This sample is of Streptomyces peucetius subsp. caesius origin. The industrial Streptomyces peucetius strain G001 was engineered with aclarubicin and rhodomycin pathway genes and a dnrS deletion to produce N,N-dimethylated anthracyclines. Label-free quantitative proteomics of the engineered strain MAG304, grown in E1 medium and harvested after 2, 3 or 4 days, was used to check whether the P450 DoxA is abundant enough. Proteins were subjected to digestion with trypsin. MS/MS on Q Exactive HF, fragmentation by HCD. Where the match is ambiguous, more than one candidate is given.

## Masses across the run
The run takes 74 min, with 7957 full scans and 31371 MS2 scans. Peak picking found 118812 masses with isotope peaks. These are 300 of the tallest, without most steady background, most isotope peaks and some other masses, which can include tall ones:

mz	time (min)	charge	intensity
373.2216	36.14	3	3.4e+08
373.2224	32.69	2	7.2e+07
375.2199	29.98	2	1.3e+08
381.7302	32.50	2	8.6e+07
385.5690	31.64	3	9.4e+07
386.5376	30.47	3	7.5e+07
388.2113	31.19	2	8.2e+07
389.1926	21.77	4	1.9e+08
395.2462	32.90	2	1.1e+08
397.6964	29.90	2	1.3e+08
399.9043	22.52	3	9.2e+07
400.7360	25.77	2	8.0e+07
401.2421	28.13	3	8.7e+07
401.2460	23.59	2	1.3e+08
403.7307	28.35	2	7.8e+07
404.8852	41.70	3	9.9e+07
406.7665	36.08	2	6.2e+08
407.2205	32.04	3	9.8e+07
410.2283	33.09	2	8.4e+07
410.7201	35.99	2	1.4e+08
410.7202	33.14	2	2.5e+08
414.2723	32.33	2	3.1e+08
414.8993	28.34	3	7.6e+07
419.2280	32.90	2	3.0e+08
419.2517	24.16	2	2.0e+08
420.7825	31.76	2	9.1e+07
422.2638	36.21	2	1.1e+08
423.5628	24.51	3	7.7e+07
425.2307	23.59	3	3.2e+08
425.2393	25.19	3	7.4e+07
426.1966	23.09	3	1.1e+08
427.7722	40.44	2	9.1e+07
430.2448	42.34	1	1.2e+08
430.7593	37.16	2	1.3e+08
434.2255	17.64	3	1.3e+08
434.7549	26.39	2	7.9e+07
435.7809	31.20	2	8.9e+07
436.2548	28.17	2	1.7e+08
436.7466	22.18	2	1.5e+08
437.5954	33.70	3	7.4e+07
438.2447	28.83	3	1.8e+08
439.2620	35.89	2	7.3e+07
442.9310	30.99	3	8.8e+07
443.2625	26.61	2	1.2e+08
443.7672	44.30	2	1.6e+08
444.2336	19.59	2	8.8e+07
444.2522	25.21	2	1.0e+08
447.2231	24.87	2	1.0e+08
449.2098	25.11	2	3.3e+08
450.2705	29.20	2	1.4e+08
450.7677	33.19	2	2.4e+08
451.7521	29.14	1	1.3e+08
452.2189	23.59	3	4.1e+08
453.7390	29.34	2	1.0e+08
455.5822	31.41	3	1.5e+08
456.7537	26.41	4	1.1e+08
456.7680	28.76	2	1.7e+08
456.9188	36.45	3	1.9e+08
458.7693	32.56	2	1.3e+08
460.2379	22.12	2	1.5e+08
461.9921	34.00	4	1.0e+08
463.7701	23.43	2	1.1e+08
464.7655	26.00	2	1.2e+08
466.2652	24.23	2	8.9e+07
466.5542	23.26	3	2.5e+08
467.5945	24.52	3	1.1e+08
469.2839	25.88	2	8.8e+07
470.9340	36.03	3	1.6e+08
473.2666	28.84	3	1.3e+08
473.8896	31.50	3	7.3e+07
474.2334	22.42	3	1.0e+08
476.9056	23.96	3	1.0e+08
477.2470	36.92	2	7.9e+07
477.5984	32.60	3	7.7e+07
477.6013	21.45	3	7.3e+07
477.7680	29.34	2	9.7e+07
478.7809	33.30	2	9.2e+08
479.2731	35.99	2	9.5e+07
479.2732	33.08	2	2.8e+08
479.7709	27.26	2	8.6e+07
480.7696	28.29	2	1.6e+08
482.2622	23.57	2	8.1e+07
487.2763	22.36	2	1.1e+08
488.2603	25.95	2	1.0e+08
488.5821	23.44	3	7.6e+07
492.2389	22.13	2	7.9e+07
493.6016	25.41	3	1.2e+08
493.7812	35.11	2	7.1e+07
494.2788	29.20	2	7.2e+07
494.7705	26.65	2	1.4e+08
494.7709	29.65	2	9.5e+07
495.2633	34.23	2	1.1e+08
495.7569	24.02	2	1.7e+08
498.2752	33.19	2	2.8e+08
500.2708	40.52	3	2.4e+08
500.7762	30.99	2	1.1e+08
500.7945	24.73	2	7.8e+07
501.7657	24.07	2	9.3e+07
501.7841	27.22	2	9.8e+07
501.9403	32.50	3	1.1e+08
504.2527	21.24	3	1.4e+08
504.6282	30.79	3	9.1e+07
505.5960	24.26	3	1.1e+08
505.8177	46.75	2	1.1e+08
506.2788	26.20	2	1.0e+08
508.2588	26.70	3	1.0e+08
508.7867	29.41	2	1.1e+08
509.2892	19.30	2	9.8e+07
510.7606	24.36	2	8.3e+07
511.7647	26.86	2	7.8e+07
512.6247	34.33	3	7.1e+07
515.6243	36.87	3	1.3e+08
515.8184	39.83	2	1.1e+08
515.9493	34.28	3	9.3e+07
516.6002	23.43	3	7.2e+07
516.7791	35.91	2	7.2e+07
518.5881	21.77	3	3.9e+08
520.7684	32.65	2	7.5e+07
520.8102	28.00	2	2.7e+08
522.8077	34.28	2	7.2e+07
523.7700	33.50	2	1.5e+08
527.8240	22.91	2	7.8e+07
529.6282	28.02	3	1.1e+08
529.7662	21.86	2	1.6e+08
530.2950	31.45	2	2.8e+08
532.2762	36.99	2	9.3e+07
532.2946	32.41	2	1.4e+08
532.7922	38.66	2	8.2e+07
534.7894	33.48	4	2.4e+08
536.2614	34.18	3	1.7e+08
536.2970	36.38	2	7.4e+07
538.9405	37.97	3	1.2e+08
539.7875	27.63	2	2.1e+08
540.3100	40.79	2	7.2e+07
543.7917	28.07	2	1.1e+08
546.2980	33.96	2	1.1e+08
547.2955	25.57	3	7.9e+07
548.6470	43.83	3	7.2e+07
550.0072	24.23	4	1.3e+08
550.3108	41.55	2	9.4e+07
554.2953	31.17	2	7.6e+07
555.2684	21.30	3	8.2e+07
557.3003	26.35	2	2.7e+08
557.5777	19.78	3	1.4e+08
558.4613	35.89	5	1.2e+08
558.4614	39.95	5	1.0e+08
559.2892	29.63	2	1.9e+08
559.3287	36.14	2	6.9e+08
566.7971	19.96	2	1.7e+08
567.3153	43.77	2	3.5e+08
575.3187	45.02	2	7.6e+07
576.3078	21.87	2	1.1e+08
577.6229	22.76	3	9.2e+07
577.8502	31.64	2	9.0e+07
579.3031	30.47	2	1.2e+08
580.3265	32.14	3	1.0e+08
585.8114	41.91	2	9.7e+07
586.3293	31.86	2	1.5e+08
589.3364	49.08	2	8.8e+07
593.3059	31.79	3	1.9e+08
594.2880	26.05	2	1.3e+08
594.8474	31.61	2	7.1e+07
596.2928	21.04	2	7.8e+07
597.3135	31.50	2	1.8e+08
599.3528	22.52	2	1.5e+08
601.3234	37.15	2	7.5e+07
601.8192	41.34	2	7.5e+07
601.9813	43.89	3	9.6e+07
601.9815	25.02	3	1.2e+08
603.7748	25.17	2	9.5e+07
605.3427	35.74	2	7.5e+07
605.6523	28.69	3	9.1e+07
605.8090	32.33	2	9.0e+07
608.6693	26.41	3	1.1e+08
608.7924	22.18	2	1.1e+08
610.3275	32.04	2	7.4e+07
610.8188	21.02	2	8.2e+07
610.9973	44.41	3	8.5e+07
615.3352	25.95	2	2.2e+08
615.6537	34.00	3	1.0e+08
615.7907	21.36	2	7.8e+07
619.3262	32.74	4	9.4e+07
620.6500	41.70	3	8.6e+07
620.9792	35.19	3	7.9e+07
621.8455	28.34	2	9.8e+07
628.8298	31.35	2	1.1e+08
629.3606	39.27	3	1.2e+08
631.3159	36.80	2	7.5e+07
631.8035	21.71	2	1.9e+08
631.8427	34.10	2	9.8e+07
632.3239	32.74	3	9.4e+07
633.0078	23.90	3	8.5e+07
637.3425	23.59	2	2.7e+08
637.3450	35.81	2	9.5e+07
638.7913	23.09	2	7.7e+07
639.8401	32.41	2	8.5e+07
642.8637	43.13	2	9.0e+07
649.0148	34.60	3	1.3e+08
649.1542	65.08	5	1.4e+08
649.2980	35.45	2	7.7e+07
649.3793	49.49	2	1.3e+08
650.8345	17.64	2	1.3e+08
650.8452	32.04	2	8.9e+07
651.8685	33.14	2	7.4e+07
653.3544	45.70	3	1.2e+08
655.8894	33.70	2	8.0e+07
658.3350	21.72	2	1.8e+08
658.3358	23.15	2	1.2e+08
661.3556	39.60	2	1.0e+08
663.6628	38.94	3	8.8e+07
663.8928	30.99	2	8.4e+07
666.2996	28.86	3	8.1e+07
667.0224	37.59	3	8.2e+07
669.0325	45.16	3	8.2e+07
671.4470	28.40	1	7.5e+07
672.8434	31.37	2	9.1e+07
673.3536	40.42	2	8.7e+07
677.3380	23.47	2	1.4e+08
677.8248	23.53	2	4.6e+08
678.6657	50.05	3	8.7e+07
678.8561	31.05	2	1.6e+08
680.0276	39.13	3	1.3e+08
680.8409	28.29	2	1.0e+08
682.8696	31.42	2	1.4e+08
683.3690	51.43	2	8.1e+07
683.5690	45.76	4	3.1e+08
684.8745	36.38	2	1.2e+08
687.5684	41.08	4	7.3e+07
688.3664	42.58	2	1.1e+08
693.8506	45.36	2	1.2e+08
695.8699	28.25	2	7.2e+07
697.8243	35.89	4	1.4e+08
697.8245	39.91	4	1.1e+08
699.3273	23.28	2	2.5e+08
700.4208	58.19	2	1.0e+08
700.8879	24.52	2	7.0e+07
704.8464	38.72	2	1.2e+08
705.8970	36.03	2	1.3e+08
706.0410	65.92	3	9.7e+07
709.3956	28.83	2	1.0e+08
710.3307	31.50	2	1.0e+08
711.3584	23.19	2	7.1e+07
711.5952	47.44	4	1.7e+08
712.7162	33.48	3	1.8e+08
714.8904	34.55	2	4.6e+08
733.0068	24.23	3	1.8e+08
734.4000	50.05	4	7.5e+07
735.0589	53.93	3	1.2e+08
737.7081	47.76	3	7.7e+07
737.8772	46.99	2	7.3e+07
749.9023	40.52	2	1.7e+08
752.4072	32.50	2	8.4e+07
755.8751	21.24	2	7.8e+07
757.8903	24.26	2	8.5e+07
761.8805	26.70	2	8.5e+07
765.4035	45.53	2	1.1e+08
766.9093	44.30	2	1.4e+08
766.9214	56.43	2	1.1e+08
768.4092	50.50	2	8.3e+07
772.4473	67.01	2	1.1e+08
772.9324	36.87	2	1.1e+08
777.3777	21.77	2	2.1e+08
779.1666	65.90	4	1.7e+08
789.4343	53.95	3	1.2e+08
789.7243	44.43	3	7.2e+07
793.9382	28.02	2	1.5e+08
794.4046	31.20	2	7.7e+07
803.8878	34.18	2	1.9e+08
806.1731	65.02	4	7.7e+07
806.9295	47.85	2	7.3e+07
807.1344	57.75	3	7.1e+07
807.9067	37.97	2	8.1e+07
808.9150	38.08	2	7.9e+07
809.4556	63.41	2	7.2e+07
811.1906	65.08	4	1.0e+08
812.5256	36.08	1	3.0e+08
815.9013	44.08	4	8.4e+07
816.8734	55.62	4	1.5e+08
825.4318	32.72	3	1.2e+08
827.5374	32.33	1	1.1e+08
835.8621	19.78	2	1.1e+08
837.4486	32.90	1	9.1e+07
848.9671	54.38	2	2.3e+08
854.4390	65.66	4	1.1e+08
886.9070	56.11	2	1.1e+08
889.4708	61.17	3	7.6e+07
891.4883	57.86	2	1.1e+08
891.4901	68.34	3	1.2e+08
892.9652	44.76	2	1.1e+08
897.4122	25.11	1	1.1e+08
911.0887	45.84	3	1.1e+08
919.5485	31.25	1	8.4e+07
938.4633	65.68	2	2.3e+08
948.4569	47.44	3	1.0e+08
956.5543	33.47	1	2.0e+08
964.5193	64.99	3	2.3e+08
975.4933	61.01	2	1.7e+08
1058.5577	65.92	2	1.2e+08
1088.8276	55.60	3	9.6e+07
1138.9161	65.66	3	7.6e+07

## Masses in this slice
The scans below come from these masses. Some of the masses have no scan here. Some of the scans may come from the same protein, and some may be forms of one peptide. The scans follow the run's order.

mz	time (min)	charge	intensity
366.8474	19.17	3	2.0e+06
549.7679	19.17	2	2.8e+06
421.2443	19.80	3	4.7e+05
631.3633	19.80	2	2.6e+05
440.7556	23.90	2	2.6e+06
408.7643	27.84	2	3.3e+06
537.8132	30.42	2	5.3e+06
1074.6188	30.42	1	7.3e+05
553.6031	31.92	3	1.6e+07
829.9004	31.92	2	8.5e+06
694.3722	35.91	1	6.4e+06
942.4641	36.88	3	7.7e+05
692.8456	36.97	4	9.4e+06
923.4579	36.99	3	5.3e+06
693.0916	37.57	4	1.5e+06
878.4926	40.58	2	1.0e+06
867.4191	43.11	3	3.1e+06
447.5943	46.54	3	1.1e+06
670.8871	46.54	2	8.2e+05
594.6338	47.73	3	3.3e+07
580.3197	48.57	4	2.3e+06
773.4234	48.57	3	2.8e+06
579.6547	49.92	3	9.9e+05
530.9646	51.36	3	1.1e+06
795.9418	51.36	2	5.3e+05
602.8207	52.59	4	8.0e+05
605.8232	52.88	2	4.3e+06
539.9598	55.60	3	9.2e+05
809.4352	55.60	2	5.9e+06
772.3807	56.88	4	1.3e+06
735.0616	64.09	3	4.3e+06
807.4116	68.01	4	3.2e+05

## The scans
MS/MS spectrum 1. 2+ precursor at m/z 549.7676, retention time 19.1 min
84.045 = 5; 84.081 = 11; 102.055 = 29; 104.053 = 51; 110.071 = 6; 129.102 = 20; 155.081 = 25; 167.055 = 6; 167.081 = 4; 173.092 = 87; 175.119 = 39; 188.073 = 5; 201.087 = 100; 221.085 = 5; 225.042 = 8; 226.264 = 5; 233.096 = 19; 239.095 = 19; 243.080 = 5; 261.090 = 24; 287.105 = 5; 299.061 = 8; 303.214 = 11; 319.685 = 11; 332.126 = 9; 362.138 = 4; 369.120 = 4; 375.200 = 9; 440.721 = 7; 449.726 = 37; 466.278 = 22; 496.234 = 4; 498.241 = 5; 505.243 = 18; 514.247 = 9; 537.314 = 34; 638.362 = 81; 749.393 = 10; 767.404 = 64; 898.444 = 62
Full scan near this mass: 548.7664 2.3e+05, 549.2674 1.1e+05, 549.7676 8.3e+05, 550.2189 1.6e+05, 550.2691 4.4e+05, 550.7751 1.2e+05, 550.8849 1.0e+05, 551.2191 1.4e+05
Ranked matches: {"AEMETAYKR": 0.99}
Explained peaks:
* 84.045 = imm(E-H2O)
* 84.081 = imm(K-NH3)
* 102.055 = imm(E)
* 104.053 = imm(M)
* 173.092 = a2
* 175.119 = y1
* 201.087 = b2
* 233.096 = int EM-CO
* 243.080 = int EM-H2O
* 261.090 = int EM
* 303.214 = y2
* 319.685 = y5++
* 332.126 = b3
* 362.138 = int MET
* 375.200 = y6-H2O++
* 440.721 = y7-H2O++
* 449.726 = y7++
* 466.278 = y3
* 505.243 = y8-H2O++
* 514.247 = y8++
* 537.314 = y4
* 638.362 = y5
* 749.393 = y6-H2O
* 767.404 = y6
* 898.444 = y7

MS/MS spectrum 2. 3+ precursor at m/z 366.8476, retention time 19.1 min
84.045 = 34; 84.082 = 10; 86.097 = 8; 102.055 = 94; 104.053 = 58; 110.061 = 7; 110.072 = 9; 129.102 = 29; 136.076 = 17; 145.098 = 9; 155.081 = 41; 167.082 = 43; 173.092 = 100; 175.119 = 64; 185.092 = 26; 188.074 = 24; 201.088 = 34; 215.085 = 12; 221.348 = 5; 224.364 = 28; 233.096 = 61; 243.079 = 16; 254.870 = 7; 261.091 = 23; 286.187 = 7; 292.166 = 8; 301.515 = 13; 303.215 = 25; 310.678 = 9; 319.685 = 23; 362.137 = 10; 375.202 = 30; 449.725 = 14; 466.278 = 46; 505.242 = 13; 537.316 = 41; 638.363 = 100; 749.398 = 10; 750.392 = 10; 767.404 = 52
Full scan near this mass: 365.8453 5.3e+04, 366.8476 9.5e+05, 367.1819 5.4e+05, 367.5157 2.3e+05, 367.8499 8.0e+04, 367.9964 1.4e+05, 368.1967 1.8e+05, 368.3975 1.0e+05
The same neutral mass as scan 1, at another charge and at about the same time. Recurring here: that scan's y1, y2, y3, y4, y5, y5++, y6 and y7++.
Ranked matches: {"AEMETAYKR": 0.99}
Explained peaks:
* 84.045 = imm(E-H2O)
* 84.082 = imm(K-NH3)
* 102.055 = imm(E)
* 104.053 = imm(M)
* 136.076 = imm(Y)
* 173.092 = a2
* 175.119 = y1
* 201.088 = b2
* 233.096 = int EM-CO
* 243.079 = int EM-H2O
* 261.091 = int EM
* 286.187 = y2-NH3
* 292.166 = int YK
* 303.215 = y2
* 310.678 = y5-H2O++
* 319.685 = y5++
* 362.137 = int MET
* 375.202 = y6-H2O++
* 449.725 = y7++
* 466.278 = y3
* 505.242 = y8-H2O++
* 537.316 = y4
* 638.363 = y5
* 749.398 = y6-H2O
* 767.404 = y6

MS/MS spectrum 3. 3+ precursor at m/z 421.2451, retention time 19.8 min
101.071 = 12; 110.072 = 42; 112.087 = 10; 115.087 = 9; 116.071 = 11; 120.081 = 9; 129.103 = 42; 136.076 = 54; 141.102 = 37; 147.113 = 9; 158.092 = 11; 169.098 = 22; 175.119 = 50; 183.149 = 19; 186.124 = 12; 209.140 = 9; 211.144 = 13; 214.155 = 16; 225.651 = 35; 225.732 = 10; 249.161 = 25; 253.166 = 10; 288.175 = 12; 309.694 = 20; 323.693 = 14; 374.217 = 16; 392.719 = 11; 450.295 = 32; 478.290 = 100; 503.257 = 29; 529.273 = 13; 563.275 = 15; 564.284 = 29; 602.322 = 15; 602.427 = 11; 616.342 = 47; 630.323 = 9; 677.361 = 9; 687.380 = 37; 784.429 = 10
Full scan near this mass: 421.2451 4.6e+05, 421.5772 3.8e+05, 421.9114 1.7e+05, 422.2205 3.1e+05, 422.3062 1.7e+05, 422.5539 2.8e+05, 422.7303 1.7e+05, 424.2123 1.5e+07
Ranked matches: {"LRAHPALEQAR": 0.99}
Explained peaks:
* 101.071 = imm(Q)
* 110.072 = imm(H)
* 112.087 = imm(R-NH3)
* 141.102 = int PA-CO
* 158.092 = y1-NH3
* 169.098 = int PA
* 175.119 = y1
* 253.166 = b2-NH3
* 288.175 = b5++
* 323.693 = b6++
* 374.217 = y3
* 392.719 = y7++
* 450.295 = a4
* 478.290 = b4
* 503.257 = y4
* 616.342 = y5
* 687.380 = y6
* 784.429 = y7

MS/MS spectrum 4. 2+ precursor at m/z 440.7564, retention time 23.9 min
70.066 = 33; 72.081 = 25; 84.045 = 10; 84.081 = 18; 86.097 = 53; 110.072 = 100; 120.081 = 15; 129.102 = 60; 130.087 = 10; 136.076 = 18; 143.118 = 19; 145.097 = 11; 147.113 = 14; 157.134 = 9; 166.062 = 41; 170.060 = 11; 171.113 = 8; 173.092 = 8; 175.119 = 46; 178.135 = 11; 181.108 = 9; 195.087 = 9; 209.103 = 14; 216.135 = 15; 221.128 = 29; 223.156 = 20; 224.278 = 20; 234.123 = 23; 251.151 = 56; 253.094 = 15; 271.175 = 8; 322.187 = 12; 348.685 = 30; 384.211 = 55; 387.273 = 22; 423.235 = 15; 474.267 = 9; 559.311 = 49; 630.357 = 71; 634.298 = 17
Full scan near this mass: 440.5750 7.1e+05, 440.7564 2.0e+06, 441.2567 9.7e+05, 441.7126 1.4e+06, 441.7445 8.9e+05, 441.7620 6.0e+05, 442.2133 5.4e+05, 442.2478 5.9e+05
Ranked matches: {"LHAGDVIR": 0.98}
Explained peaks:
* 72.081 = imm(V)
* 86.097 = imm(L/I)
* 110.072 = imm(H)
* 175.119 = y1
* 181.108 = int HA-CO
* 209.103 = int HA
* 223.156 = a2
* 251.151 = b2
* 271.175 = y2-NH3
* 322.187 = b3
* 384.211 = y7++
* 387.273 = y3
* 630.357 = y6

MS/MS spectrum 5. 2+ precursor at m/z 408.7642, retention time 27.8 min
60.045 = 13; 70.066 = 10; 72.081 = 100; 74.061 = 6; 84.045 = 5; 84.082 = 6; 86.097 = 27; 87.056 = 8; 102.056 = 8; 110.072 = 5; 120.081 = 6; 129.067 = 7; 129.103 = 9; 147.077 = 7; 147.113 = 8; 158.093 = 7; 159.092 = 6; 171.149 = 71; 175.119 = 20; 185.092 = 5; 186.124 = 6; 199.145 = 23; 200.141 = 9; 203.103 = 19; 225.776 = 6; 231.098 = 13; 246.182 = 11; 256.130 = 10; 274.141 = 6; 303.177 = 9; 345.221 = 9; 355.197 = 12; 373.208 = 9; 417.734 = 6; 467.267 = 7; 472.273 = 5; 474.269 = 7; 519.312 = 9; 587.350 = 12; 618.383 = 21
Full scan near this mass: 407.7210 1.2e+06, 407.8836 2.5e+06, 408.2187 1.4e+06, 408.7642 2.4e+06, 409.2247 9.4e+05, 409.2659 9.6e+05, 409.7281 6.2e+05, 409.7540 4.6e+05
Ranked matches: {"VVVSSVVK": 0.75}
Explained peaks:
* 60.045 = imm(S)
* 72.081 = imm(V)
* 84.082 = imm(K-NH3)
* 129.103 = y1-H2O
* 147.113 = y1
* 171.149 = a2
* 199.145 = b2
* 246.182 = y2
* 256.130 = int VSS-H2O
* 274.141 = int VSS
* 373.208 = int VVSS
* 472.273 = b5
* 519.312 = y5
* 618.383 = y6

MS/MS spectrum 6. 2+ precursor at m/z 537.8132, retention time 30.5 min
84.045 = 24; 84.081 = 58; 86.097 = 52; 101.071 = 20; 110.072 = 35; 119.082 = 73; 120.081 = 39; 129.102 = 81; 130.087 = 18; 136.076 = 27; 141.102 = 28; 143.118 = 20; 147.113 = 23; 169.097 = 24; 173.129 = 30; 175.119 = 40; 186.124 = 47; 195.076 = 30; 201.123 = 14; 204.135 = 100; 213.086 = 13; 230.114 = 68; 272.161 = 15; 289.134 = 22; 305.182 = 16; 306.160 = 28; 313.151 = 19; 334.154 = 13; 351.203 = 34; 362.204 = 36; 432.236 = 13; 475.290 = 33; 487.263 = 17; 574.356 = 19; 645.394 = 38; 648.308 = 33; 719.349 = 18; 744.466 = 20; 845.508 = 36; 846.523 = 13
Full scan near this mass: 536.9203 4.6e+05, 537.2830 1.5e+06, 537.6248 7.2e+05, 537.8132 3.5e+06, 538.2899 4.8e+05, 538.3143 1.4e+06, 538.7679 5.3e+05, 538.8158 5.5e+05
Ranked matches: {"TQTVAVLGTGK": 0.99}
Explained peaks:
* 84.045 = imm(Q-NH3)
* 84.081 = imm(K-NH3)
* 86.097 = imm(L/I)
* 101.071 = imm(Q)
* 129.102 = y1-H2O
* 130.087 = y1-NH3
* 147.113 = y1
* 186.124 = y2-H2O
* 204.135 = y2
* 213.086 = b2-NH3
* 230.114 = b2
* 272.161 = int TVA
* 305.182 = y3
* 313.151 = b3-H2O
* 362.204 = y4
* 475.290 = y5
* 574.356 = y6
* 645.394 = y7
* 744.466 = y8
* 845.508 = y9

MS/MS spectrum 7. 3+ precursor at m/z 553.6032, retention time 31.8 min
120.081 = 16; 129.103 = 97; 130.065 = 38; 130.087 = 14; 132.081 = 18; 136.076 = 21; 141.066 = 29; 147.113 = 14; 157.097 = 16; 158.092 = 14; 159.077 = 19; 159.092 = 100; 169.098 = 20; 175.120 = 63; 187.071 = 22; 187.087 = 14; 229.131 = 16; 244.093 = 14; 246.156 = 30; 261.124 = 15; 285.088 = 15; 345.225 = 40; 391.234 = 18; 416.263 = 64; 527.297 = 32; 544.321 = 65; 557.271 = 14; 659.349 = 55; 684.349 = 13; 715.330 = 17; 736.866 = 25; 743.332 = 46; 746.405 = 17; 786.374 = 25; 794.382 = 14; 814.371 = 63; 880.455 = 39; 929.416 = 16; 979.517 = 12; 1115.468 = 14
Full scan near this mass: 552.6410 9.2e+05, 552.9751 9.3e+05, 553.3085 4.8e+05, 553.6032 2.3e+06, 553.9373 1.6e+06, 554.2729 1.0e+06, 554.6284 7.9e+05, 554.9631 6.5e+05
Ranked matches: {"ADVDRGEAWDQAVAR": 0.99}
Explained peaks:
* 158.092 = y1-NH3
* 159.077 = a2
* 159.092 = imm(W)
* 175.120 = y1
* 187.071 = b2
* 229.131 = y2-NH3
* 244.093 = int DQ
* 246.156 = y2
* 345.225 = y3
* 416.263 = y4
* 527.297 = y5-NH3
* 544.321 = y5
* 557.271 = b5
* 659.349 = y6
* 736.866 = y13++
* 743.332 = b7
* 786.374 = a8
* 794.382 = y14++
* 814.371 = b8
* 1115.468 = b10

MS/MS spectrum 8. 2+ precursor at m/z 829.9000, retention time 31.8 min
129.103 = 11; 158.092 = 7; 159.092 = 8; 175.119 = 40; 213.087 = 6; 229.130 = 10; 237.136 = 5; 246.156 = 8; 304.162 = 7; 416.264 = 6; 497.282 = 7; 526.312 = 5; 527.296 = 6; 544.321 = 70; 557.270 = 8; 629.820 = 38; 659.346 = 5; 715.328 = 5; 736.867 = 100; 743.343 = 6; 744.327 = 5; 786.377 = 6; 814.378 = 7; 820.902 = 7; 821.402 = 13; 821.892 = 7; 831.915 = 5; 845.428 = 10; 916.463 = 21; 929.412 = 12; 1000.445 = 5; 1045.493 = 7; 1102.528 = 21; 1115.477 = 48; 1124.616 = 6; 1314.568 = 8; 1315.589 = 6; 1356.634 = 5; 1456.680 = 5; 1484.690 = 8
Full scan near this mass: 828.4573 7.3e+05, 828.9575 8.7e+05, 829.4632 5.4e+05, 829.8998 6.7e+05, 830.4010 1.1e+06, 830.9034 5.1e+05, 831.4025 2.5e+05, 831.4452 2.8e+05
Same neutral mass as scan 7, at another charge and at about the same time. Shared peaks include scan 7's b8, b10, y1, y2, y4, y5, y6 and y13++.
Ranked matches: {"ADVDRGEAWDQAVAR": 0.99}
Explained peaks:
* 158.092 = y1-NH3
* 159.092 = imm(W)
* 175.119 = y1
* 229.130 = y2-NH3
* 246.156 = y2
* 416.264 = y4
* 527.296 = y5-NH3
* 544.321 = y5
* 557.270 = b5
* 629.820 = y11++
* 659.346 = y6
* 736.867 = y13++
* 743.343 = b7
* 786.377 = a8
* 814.378 = b8
* 820.902 = parent-H2O++
* 821.402 = parent-H2O++ isotope
* 845.428 = y7
* 916.463 = y8
* 1000.445 = b9
* 1045.493 = y9
* 1102.528 = y10
* 1115.477 = b10
* 1314.568 = b12
* 1356.634 = y12-NH3
* 1456.680 = a14
* 1484.690 = b14

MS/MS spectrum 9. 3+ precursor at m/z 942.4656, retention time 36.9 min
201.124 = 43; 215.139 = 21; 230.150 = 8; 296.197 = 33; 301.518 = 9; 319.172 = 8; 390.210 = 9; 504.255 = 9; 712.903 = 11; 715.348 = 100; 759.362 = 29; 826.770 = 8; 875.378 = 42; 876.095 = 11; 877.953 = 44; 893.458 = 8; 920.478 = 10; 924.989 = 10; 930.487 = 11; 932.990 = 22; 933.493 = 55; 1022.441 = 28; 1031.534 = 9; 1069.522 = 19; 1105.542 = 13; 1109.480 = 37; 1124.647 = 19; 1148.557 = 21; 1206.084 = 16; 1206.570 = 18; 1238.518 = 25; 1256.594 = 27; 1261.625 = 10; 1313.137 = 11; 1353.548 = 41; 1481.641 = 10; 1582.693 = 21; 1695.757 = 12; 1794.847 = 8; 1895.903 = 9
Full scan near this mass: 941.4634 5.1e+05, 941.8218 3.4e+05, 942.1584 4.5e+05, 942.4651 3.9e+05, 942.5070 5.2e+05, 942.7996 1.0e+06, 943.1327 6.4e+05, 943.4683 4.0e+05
Ranked matches: {"VTITDSAGK[+57.0215]TVLTKDESFC[+57.0215]PNNASGR": 0.75}
Explained peaks:
* 201.124 = b2
* 215.139 = int TI
* 230.150 = int TK
* 296.197 = b3-H2O
* 319.172 = y3
* 390.210 = y4
* 504.255 = y5
* 715.348 = y7
* 875.378 = y8
* 893.458 = b17-H2O++
* 930.487 = b9
* 1022.441 = y9
* 1031.534 = b10
* 1069.522 = y19++
* 1109.480 = y10
* 1148.557 = y21++
* 1206.084 = y22++
* 1238.518 = y11
* 1256.594 = y23++
* 1313.137 = y24++
* 1353.548 = y12
* 1481.641 = y13
* 1582.693 = y14
* 1695.757 = y15
* 1794.847 = y16
* 1895.903 = y17

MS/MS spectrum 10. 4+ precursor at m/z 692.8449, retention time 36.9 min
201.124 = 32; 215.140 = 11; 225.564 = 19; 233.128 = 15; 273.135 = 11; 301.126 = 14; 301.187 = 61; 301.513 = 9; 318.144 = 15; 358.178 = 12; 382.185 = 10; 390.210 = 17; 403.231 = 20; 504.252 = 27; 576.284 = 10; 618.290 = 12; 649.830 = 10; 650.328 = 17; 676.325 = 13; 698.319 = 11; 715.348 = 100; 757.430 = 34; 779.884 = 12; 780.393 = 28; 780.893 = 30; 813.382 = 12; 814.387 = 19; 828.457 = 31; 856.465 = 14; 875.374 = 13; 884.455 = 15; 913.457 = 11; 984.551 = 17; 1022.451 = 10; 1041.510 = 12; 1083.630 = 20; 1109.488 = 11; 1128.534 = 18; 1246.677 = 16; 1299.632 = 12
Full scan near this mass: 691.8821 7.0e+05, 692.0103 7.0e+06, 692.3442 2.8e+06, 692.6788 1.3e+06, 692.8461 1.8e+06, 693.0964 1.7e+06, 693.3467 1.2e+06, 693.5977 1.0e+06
Ranked matches: {"VTITDSAGKTVLTKDESFC[+57.0215]PNNASGR": 0.90}
Explained peaks:
* 201.124 = b2
* 358.178 = y7++
* 390.210 = y4
* 504.252 = y5
* 618.290 = y6
* 698.319 = y7-NH3
* 715.348 = y7
* 875.374 = y8
* 1022.451 = y9
* 1109.488 = y10

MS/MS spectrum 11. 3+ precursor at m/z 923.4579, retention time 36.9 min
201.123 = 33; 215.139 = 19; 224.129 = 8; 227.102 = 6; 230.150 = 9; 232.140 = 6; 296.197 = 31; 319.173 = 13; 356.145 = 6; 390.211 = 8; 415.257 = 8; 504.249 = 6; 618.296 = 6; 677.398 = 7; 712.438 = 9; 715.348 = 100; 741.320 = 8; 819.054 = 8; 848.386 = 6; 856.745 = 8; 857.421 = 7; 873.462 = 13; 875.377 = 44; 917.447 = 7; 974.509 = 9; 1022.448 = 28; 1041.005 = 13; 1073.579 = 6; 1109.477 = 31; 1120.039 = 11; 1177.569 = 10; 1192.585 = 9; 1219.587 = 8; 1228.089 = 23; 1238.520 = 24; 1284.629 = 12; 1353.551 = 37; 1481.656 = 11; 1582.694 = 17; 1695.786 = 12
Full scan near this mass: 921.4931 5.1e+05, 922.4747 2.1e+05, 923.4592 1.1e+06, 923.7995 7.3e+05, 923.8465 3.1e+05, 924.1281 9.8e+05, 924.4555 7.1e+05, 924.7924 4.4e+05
The same neutral mass as scan 10, in a different charge state and at about the same time. Shared peaks include that scan's b2, y4, y5, y6, y7, y8, y9 and y10.
Ranked matches: {"VTITDSAGKTVLTKDESFC[+57.0215]PNNASGR": 0.99}
Explained peaks:
* 201.123 = b2
* 215.139 = int TI
* 230.150 = int KT
* 232.140 = y2
* 296.197 = b3-H2O
* 319.173 = y3
* 390.211 = y4
* 415.257 = b4
* 504.249 = y5
* 618.296 = y6
* 715.348 = y7
* 741.320 = y13++
* 819.054 = y23+++
* 848.386 = y15++
* 856.745 = y24+++
* 873.462 = b9
* 875.377 = y8
* 917.447 = parent-H2O+++
* 974.509 = b10
* 1022.448 = y9
* 1041.005 = y19++
* 1073.579 = b11
* 1109.477 = y10
* 1120.039 = y21++
* 1177.569 = y22++
* 1219.587 = y23-NH3++
* 1228.089 = y23++
* 1238.520 = y11
* 1284.629 = y24++
* 1353.551 = y12
* 1481.656 = y13
* 1582.694 = y14
* 1695.786 = y15

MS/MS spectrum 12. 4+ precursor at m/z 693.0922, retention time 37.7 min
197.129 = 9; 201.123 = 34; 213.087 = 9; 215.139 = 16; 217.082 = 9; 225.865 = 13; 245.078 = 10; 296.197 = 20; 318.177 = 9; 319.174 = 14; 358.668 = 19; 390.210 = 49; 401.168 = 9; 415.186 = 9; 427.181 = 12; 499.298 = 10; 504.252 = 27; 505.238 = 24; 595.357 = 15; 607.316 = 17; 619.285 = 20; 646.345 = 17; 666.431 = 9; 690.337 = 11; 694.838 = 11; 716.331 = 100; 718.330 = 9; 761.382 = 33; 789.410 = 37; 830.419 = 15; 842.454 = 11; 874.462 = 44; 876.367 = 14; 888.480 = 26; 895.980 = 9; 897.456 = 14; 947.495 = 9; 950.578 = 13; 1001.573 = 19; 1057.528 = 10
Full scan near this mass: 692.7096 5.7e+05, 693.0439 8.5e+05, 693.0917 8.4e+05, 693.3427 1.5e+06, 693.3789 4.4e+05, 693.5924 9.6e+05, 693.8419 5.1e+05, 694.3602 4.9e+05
Compared with scan 11, this peptide measures about 0.99 Da heavier. The peaks in common include scan 11's b2, y3 and y4. Moved by the same mass: scan 11's y5 to 505.238, y6 to 619.285, y7 to 716.331, y8 to 876.367.
Ranked matches: {"VTITDSAGKTVLTKDESFC[+57.0215]PNN[+0.9840]ASGR": 0.60, "VTITDSAGKTVLTKDESFC[+57.0215]PN[+0.9840]NASGR": 0.25}
The fragments leave the site open.
Explained peaks, taking the likeliest candidate:
* 201.123 = b2
* 296.197 = b3-H2O
* 319.174 = y3
* 358.668 = y7++
* 390.210 = y4
* 505.238 = y5
* 619.285 = y6
* 716.331 = y7
* 876.367 = y8
* 947.495 = b18++

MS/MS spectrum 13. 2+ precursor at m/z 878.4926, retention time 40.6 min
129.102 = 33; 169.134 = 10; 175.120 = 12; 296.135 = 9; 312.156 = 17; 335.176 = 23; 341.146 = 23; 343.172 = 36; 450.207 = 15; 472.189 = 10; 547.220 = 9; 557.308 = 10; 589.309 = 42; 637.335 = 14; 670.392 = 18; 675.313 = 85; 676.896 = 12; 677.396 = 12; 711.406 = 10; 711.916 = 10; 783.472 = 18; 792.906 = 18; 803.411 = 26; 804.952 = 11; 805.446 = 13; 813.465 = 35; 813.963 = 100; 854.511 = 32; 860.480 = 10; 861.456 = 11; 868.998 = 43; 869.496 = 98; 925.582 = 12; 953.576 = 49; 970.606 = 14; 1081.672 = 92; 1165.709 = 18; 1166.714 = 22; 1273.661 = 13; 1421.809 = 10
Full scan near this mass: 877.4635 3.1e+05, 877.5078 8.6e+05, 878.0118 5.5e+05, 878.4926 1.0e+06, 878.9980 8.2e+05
Ranked matches: {"RADTLILAVKPQDMGK": 0.99}
Explained peaks:
* 129.102 = y1-H2O
* 335.176 = y3
* 341.146 = int PQD
* 343.172 = b3
* 450.207 = y4
* 472.189 = int PQDM
* 557.308 = b5
* 670.392 = b6
* 675.313 = y6
* 711.406 = b13++
* 783.472 = b7
* 803.411 = y7
* 805.446 = b15++
* 854.511 = b8
* 869.496 = parent-H2O++
* 925.582 = a9
* 953.576 = b9
* 1081.672 = b10
* 1421.809 = b13

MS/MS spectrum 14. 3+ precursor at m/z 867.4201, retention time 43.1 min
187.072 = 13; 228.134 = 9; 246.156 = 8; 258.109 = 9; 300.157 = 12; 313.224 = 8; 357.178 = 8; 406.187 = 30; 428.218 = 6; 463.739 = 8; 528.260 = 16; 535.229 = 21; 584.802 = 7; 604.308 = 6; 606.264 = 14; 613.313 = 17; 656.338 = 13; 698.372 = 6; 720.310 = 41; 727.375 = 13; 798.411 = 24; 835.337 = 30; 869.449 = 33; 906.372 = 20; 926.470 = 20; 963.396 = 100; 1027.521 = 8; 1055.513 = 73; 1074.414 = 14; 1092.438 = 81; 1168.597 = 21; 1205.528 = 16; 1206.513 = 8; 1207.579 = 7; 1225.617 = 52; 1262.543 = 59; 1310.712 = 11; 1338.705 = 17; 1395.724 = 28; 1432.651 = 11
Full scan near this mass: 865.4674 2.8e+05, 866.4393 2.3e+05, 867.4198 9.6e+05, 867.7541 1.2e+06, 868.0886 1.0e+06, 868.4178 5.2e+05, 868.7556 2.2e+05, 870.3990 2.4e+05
Ranked matches: {"AVERAEAAAGELGLGIEGADNAEC[+57.0215]AR": 0.99}
Explained peaks:
* 187.072 = int GE
* 228.134 = int GLG
* 246.156 = y2
* 258.109 = int AGE
* 300.157 = b3
* 357.178 = int GELG
* 406.187 = y3
* 463.739 = b10++
* 528.260 = b11++
* 535.229 = y4
* 584.802 = b12++
* 604.308 = b13-H2O++
* 606.264 = y5
* 613.313 = b13++
* 656.338 = b6
* 698.372 = b15++
* 720.310 = y6
* 727.375 = b7
* 798.411 = b8
* 835.337 = y7
* 869.449 = b9
* 906.372 = y8
* 926.470 = b10
* 963.396 = y9
* 1027.521 = a11
* 1055.513 = b11
* 1092.438 = y10
* 1168.597 = b12
* 1205.528 = y11
* 1225.617 = b13
* 1262.543 = y12
* 1310.712 = a14
* 1338.705 = b14
* 1395.724 = b15
* 1432.651 = y14

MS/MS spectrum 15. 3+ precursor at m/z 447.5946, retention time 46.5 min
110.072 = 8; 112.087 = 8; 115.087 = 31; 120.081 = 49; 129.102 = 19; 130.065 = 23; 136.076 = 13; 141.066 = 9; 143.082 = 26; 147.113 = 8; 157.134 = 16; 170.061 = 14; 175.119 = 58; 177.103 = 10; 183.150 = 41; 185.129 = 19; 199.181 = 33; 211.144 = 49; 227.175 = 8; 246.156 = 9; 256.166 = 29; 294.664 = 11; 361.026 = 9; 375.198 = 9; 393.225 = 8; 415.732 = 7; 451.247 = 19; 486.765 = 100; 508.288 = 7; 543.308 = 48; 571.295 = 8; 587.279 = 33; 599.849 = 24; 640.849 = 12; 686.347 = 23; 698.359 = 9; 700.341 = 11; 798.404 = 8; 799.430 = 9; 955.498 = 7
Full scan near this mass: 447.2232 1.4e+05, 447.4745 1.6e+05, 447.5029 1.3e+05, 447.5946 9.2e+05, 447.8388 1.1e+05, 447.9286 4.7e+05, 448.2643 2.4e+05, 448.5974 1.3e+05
Ranked matches: {"AALIAALEAARDR": 0.99}
Explained peaks:
* 112.087 = imm(R-NH3)
* 115.087 = a2
* 143.082 = b2
* 157.134 = int AL-CO
* 175.119 = y1
* 185.129 = int AL
* 199.181 = int LI-CO
* 227.175 = int LI
* 256.166 = b3
* 294.664 = y5++
* 415.732 = y7++
* 451.247 = y8++
* 486.765 = y9++
* 543.308 = y10++
* 571.295 = y5-NH3
* 599.849 = y11++
* 700.341 = y6-NH3
* 955.498 = y9-NH3

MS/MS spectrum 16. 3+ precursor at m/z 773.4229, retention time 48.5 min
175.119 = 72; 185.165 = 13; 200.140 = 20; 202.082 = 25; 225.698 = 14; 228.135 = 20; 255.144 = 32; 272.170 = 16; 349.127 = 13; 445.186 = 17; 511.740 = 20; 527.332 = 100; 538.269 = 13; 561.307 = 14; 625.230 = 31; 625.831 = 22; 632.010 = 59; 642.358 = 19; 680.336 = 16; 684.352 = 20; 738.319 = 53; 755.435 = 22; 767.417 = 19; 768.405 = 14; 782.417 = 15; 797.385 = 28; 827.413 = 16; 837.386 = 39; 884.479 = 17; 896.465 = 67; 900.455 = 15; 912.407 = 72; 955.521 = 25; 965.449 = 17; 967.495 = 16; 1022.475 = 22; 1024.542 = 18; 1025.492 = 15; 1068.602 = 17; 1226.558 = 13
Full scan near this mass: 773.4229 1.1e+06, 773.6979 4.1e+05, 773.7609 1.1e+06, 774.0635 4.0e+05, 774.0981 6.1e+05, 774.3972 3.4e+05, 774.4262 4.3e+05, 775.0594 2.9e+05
Ranked matches: {"LPVDRRPTGEEIAELDAALPR": 0.99}
Explained peaks:
* 175.119 = y1
* 255.144 = y2-NH3
* 272.170 = y2
* 527.332 = y5
* 561.307 = b10++
* 625.831 = b11++
* 642.358 = y6
* 755.435 = y7
* 767.417 = parent-H2O+++
* 782.417 = b14++
* 884.479 = y8
* 896.465 = b16++
* 955.521 = y9
* 967.495 = b18++
* 1068.602 = y10

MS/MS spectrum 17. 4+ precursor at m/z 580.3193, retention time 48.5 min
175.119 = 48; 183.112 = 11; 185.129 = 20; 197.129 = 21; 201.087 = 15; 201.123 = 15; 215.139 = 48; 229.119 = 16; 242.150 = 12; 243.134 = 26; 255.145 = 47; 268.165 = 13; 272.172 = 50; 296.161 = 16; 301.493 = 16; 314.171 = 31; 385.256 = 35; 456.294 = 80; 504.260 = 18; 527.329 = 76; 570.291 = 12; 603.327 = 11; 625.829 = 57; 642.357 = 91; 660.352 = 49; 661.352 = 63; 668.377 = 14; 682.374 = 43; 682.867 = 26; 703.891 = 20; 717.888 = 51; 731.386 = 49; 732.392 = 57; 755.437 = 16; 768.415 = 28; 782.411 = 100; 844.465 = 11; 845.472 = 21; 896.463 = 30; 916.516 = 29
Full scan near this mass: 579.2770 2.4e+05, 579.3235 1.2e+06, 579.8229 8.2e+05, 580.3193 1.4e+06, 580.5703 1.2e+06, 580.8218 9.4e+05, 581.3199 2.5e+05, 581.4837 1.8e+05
The same neutral mass as scan 16, at another charge and at about the same time. Recurring here: scan 16's b11++, b14++, b16++, y1, y2, y5, y6 and y7.
Ranked matches: {"LPVDRRPTGEEIAELDAALPR": 0.99}
Explained peaks:
* 175.119 = y1
* 185.129 = int IA
* 197.129 = int PV
* 201.087 = int AE
* 201.123 = int LD-CO
* 215.139 = int EI-CO
* 229.119 = int LD
* 243.134 = int EI
* 255.145 = y2-NH3
* 272.172 = y2
* 296.161 = int EIA-H2O
* 314.171 = int EIA
* 385.256 = y3
* 456.294 = y4
* 527.329 = y5
* 625.829 = b11++
* 642.357 = y6
* 682.374 = b12++
* 717.888 = b13++
* 755.437 = y7
* 782.411 = b14++
* 896.463 = b16++

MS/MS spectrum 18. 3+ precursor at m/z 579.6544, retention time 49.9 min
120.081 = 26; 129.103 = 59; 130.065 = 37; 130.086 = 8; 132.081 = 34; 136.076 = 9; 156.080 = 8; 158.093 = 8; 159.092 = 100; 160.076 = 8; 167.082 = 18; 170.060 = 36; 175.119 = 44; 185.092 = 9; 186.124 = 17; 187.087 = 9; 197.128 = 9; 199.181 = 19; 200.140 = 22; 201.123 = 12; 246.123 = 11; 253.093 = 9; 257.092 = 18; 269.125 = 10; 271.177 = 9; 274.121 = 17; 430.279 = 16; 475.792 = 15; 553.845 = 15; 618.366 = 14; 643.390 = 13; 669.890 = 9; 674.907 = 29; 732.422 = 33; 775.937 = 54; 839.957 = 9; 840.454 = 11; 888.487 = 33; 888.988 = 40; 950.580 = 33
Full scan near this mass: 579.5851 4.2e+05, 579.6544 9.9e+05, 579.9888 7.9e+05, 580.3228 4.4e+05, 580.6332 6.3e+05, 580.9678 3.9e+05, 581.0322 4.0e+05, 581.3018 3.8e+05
Ranked matches: unidentified

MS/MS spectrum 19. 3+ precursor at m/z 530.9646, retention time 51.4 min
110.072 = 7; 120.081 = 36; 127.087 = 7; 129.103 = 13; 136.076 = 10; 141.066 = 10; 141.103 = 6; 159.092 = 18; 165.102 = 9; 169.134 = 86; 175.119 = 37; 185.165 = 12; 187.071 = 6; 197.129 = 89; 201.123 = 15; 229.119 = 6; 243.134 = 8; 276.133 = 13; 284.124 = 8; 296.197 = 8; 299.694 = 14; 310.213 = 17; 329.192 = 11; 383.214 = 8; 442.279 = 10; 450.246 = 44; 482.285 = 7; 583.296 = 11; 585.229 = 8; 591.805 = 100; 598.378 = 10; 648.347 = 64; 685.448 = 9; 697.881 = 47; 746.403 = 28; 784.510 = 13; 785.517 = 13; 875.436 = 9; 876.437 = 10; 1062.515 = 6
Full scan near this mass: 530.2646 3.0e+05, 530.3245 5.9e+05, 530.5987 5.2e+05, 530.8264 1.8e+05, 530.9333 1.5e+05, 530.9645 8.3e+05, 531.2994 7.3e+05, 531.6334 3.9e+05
Ranked matches: {"VPVLPADWDRLPGR": 0.99}
Explained peaks:
* 159.092 = imm(W)
* 165.102 = y3++
* 169.134 = a2
* 175.119 = y1
* 187.071 = int AD
* 197.129 = b2
* 284.124 = int PAD
* 296.197 = b3
* 299.694 = y5++
* 310.213 = int PVL
* 329.192 = y3
* 442.279 = y4
* 450.246 = y7++
* 583.296 = y10-NH3++
* 585.229 = int PADWD
* 591.805 = y10++
* 598.378 = y5
* 648.347 = y11++
* 697.881 = y12++
* 746.403 = y13++

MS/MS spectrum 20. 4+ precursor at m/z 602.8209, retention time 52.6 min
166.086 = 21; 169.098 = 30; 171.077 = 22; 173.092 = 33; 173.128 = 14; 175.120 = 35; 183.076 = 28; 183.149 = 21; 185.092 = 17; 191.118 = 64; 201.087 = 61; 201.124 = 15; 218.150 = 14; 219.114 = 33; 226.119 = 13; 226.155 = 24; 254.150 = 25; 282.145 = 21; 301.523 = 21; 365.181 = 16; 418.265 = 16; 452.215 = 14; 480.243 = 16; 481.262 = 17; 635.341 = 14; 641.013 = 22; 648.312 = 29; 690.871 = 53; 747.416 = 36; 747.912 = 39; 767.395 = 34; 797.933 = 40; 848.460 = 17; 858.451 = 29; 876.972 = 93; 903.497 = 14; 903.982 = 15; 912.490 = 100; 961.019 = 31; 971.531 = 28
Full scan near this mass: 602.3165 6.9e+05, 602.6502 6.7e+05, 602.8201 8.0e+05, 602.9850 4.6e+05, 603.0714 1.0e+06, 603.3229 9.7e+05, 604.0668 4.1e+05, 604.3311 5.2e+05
Ranked matches: {"EAVTSPAGTTISAIRELENHGVR": 0.90}
Explained peaks:
* 169.098 = int PA
* 173.092 = a2
* 173.128 = int VT-CO
* 175.120 = y1
* 183.076 = b2-H2O
* 185.092 = int SP
* 201.087 = b2
* 201.124 = int VT
* 226.119 = int PAG
* 282.145 = b3-H2O
* 641.013 = y18+++
* 690.871 = y12++
* 747.416 = y13++
* 747.912 = y13++ isotope
* 797.933 = y14++
* 848.460 = y15++
* 876.972 = y16++
* 903.982 = y17-NH3++
* 912.490 = y17++
* 961.019 = y18++

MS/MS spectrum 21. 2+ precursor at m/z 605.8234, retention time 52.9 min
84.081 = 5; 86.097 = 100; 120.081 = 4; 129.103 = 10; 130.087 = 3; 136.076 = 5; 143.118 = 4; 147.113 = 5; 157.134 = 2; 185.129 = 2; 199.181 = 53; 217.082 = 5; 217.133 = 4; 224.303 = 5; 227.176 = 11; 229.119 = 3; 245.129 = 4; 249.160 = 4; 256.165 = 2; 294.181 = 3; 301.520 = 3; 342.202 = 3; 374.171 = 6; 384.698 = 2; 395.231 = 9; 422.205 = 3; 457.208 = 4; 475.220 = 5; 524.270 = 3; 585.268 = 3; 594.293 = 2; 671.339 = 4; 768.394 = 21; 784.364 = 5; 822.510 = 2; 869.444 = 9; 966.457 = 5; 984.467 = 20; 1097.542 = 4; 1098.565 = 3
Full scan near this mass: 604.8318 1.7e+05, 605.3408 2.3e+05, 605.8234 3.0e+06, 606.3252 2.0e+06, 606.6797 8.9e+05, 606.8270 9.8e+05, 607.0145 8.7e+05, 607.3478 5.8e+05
Ranked matches: {"ILDTPFETFK": 0.99}
Explained peaks:
* 84.081 = imm(K-NH3)
* 86.097 = imm(L/I)
* 120.081 = imm(F)
* 129.103 = y1-H2O
* 130.087 = y1-NH3
* 147.113 = y1
* 199.181 = a2
* 217.082 = int DT
* 217.133 = int PF-CO
* 227.176 = b2
* 229.119 = int LD
* 245.129 = int PF
* 294.181 = y2
* 342.202 = b3
* 374.171 = int PFE
* 384.698 = y6++
* 395.231 = y3
* 475.220 = int TPFE
* 524.270 = y4
* 671.339 = y5
* 768.394 = y6
* 869.444 = y7
* 966.457 = y8-H2O
* 984.467 = y8
* 1097.542 = y9
Probable second peptide in the scan: IAALKPDLVIAQYSGMK (3+, m/z 606.68): b2 185.129, b3 256.165, y4 422.205, y5 585.268, y7 784.364, b8 822.510

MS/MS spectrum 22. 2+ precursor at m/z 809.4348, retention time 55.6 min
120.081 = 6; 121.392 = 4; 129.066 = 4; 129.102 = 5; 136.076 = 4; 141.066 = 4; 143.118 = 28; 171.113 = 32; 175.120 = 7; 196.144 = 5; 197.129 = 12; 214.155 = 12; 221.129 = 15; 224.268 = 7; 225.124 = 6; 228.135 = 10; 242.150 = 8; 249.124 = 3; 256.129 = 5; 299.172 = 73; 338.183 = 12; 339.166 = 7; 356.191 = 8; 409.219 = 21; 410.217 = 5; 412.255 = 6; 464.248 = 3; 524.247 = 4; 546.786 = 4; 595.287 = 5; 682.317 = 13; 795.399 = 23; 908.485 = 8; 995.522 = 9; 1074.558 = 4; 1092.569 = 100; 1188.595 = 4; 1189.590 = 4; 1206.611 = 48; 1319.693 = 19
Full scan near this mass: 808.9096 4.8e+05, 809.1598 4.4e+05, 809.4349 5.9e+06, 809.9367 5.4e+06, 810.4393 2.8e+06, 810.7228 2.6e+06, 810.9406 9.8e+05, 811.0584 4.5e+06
Ranked matches: {"AVQINPSILSADFSR": 0.99}
Explained peaks:
* 120.081 = imm(F)
* 143.118 = a2
* 171.113 = b2
* 175.120 = y1
* 214.155 = int QI-CO
* 228.135 = int VQ
* 242.150 = int QI
* 299.172 = b3
* 356.191 = int QIN
* 409.219 = y3
* 412.255 = b4
* 524.247 = y4
* 546.786 = y10++
* 595.287 = y5
* 682.317 = y6
* 795.399 = y7
* 908.485 = y8
* 995.522 = y9
* 1074.558 = y10-H2O
* 1092.569 = y10
* 1188.595 = y11-H2O
* 1189.590 = y11-NH3
* 1206.611 = y11
* 1319.693 = y12

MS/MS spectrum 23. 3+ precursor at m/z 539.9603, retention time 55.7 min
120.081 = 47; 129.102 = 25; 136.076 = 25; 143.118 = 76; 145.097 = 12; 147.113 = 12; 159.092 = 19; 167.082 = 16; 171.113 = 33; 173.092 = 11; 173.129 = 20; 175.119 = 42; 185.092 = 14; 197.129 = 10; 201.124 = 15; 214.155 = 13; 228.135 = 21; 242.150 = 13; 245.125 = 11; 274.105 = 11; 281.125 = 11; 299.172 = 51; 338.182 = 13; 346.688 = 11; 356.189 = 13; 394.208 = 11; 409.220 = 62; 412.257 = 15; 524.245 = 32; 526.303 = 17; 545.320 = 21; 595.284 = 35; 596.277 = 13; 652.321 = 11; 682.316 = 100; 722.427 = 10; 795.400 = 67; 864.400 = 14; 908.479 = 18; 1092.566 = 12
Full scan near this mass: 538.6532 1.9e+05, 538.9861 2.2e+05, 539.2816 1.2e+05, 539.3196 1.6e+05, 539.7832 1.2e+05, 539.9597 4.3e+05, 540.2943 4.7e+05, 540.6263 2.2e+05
The same neutral mass as scan 22, in a different charge state and at about the same time. Shared peaks include scan 22's y1, y3, y4, y5, y6, y7, y8 and y10.
Ranked matches: {"AVQINPSILSADFSR": 0.99}
Explained peaks:
* 120.081 = imm(F)
* 143.118 = a2
* 167.082 = int PS-H2O
* 171.113 = b2
* 173.129 = int SI-CO
* 175.119 = y1
* 185.092 = int PS
* 201.124 = int SI
* 214.155 = int QI-CO
* 228.135 = int VQ
* 242.150 = int QI
* 245.125 = y2-NH3
* 274.105 = int SAD
* 299.172 = b3
* 409.220 = y3
* 412.257 = b4
* 524.245 = y4
* 526.303 = b5
* 595.284 = y5
* 682.316 = y6
* 795.400 = y7
* 908.479 = y8
* 1092.566 = y10

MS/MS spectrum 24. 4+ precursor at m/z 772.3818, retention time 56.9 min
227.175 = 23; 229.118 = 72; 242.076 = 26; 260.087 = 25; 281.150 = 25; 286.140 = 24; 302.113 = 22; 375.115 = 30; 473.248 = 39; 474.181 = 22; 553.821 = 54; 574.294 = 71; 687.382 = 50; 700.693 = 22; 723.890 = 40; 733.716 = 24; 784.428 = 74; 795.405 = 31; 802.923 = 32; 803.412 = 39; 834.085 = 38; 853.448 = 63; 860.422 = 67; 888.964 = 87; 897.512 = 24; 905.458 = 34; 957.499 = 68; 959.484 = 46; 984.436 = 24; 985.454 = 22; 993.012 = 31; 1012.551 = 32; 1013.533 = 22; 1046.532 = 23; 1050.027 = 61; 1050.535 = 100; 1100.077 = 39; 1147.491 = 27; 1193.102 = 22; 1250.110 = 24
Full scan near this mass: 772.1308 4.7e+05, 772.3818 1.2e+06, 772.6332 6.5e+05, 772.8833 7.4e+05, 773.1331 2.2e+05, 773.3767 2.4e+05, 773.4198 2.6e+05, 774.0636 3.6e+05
Ranked matches: {"IDGSDVDWVNAHATGTPAGDLAEFTTLRR selected as M+1": 0.65, "IDGSDVDWVN[+0.9840]AHATGTPAGDLAEFTTLRR": 0.20}
Either deamidation, or the instrument picked a heavier isotope.
Explained peaks, taking the likeliest candidate:
* 229.118 = b2
* 242.076 = int DGS-H2O
* 260.087 = int DGS
* 286.140 = b3
* 375.115 = int DGSD
* 553.821 = y9++
* 723.890 = y13++
* 795.405 = y22+++
* 802.923 = y15++
* 853.448 = y16++
* 888.964 = y17++
* 957.499 = y18++
* 993.012 = y19++
* 1050.027 = y20++
* 1050.535 = y20++ isotope
* 1250.110 = y23++

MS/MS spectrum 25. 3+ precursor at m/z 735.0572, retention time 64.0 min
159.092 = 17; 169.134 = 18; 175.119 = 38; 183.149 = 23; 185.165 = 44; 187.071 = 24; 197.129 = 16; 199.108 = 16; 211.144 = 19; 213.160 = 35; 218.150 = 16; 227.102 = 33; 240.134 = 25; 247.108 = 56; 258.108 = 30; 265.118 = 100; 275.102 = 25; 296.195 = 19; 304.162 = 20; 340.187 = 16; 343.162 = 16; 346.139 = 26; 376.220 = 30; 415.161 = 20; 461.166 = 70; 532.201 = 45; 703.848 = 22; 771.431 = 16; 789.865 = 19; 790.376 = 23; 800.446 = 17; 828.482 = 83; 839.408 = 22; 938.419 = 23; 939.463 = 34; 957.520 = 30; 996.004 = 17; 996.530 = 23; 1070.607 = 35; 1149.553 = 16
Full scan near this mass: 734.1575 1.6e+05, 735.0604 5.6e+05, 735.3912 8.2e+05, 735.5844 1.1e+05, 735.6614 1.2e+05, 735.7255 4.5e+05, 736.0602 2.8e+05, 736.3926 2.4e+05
Ranked matches: {"EYADALAAAEKLEPELLSAAK": 0.90}
Explained peaks:
* 218.150 = y2
* 258.108 = int ADA
* 265.118 = a2
* 275.102 = b2-H2O
* 340.187 = int LEP
* 343.162 = int AAAE
* 346.139 = b3-H2O
* 376.220 = y4
* 461.166 = b4-H2O
* 532.201 = b5-H2O
* 828.482 = y8
* 957.520 = y9
* 1070.607 = y10

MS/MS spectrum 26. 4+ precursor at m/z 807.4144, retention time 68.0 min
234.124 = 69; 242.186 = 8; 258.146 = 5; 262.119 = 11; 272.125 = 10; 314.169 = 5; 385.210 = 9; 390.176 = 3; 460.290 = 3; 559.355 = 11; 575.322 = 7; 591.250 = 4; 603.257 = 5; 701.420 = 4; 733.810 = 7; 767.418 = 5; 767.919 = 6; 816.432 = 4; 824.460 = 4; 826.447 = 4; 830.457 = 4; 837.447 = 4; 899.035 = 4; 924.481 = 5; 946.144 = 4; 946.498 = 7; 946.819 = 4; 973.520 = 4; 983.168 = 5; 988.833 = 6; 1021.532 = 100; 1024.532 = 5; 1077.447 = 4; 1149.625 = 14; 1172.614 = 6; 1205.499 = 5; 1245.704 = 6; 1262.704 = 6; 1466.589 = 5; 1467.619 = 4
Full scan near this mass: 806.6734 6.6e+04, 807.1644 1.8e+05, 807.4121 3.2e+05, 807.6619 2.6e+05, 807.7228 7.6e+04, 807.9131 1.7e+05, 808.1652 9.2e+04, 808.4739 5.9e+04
Ranked matches: no reliable match

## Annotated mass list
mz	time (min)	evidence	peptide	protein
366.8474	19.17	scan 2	AEMETAYKR	-
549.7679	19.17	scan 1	AEMETAYKR	-
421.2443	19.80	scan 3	LRAHPALEQAR	-
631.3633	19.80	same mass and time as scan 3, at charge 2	LRAHPALEQAR	-
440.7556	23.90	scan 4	LHAGDVIR	endopeptidase La (A0ABY6IBA6)
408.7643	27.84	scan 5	VVVSSVVK (uncertain)	endopeptidase La (A0ABY6IBA6), if the peptide is right
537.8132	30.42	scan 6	TQTVAVLGTGK	proC
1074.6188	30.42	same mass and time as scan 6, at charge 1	TQTVAVLGTGK	proC
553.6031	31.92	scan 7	ADVDRGEAWDQAVAR	-
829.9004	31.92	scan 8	ADVDRGEAWDQAVAR	-
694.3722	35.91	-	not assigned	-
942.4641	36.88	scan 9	VTITDSAGK[+57.0215]TVLTKDESFC[+57.0215]PNNASGR (uncertain)	-
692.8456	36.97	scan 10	VTITDSAGKTVLTKDESFC[+57.0215]PNNASGR	-
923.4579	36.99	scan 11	VTITDSAGKTVLTKDESFC[+57.0215]PNNASGR	-
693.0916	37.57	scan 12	VTITDSAGKTVLTKDESFC[+57.0215]PNN[+0.9840]ASGR (site uncertain)	-
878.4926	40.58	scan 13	RADTLILAVKPQDMGK	proC
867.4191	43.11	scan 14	AVERAEAAAGELGLGIEGADNAEC[+57.0215]AR	-
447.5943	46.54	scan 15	AALIAALEAARDR	proC
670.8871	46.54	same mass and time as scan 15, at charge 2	AALIAALEAARDR	proC
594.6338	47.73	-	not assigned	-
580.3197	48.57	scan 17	LPVDRRPTGEEIAELDAALPR	-
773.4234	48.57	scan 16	LPVDRRPTGEEIAELDAALPR	-
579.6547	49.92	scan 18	not assigned	-
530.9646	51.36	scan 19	VPVLPADWDRLPGR	-
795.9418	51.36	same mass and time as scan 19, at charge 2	VPVLPADWDRLPGR	-
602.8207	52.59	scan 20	EAVTSPAGTTISAIRELENHGVR	proC
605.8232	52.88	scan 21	ILDTPFETFK	-
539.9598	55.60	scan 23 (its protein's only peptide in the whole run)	AVQINPSILSADFSR	rpe (rests on one peptide)
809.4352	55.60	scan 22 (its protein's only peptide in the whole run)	AVQINPSILSADFSR	rpe (rests on one peptide)
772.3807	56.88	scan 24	IDGSDVDWVNAHATGTPAGDLAEFTTLRR selected as M+1 (uncertain)	-
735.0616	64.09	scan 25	EYADALAAAEKLEPELLSAAK	-
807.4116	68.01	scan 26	not assigned	-

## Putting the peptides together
- Scans 6, 13, 15 and 20: 4 peptides of Pyrroline-5-carboxylate reductase (proC, A0ABY6ID31). These scans cover residues 2-12, 61-76 and 225-260 of its 269 residues.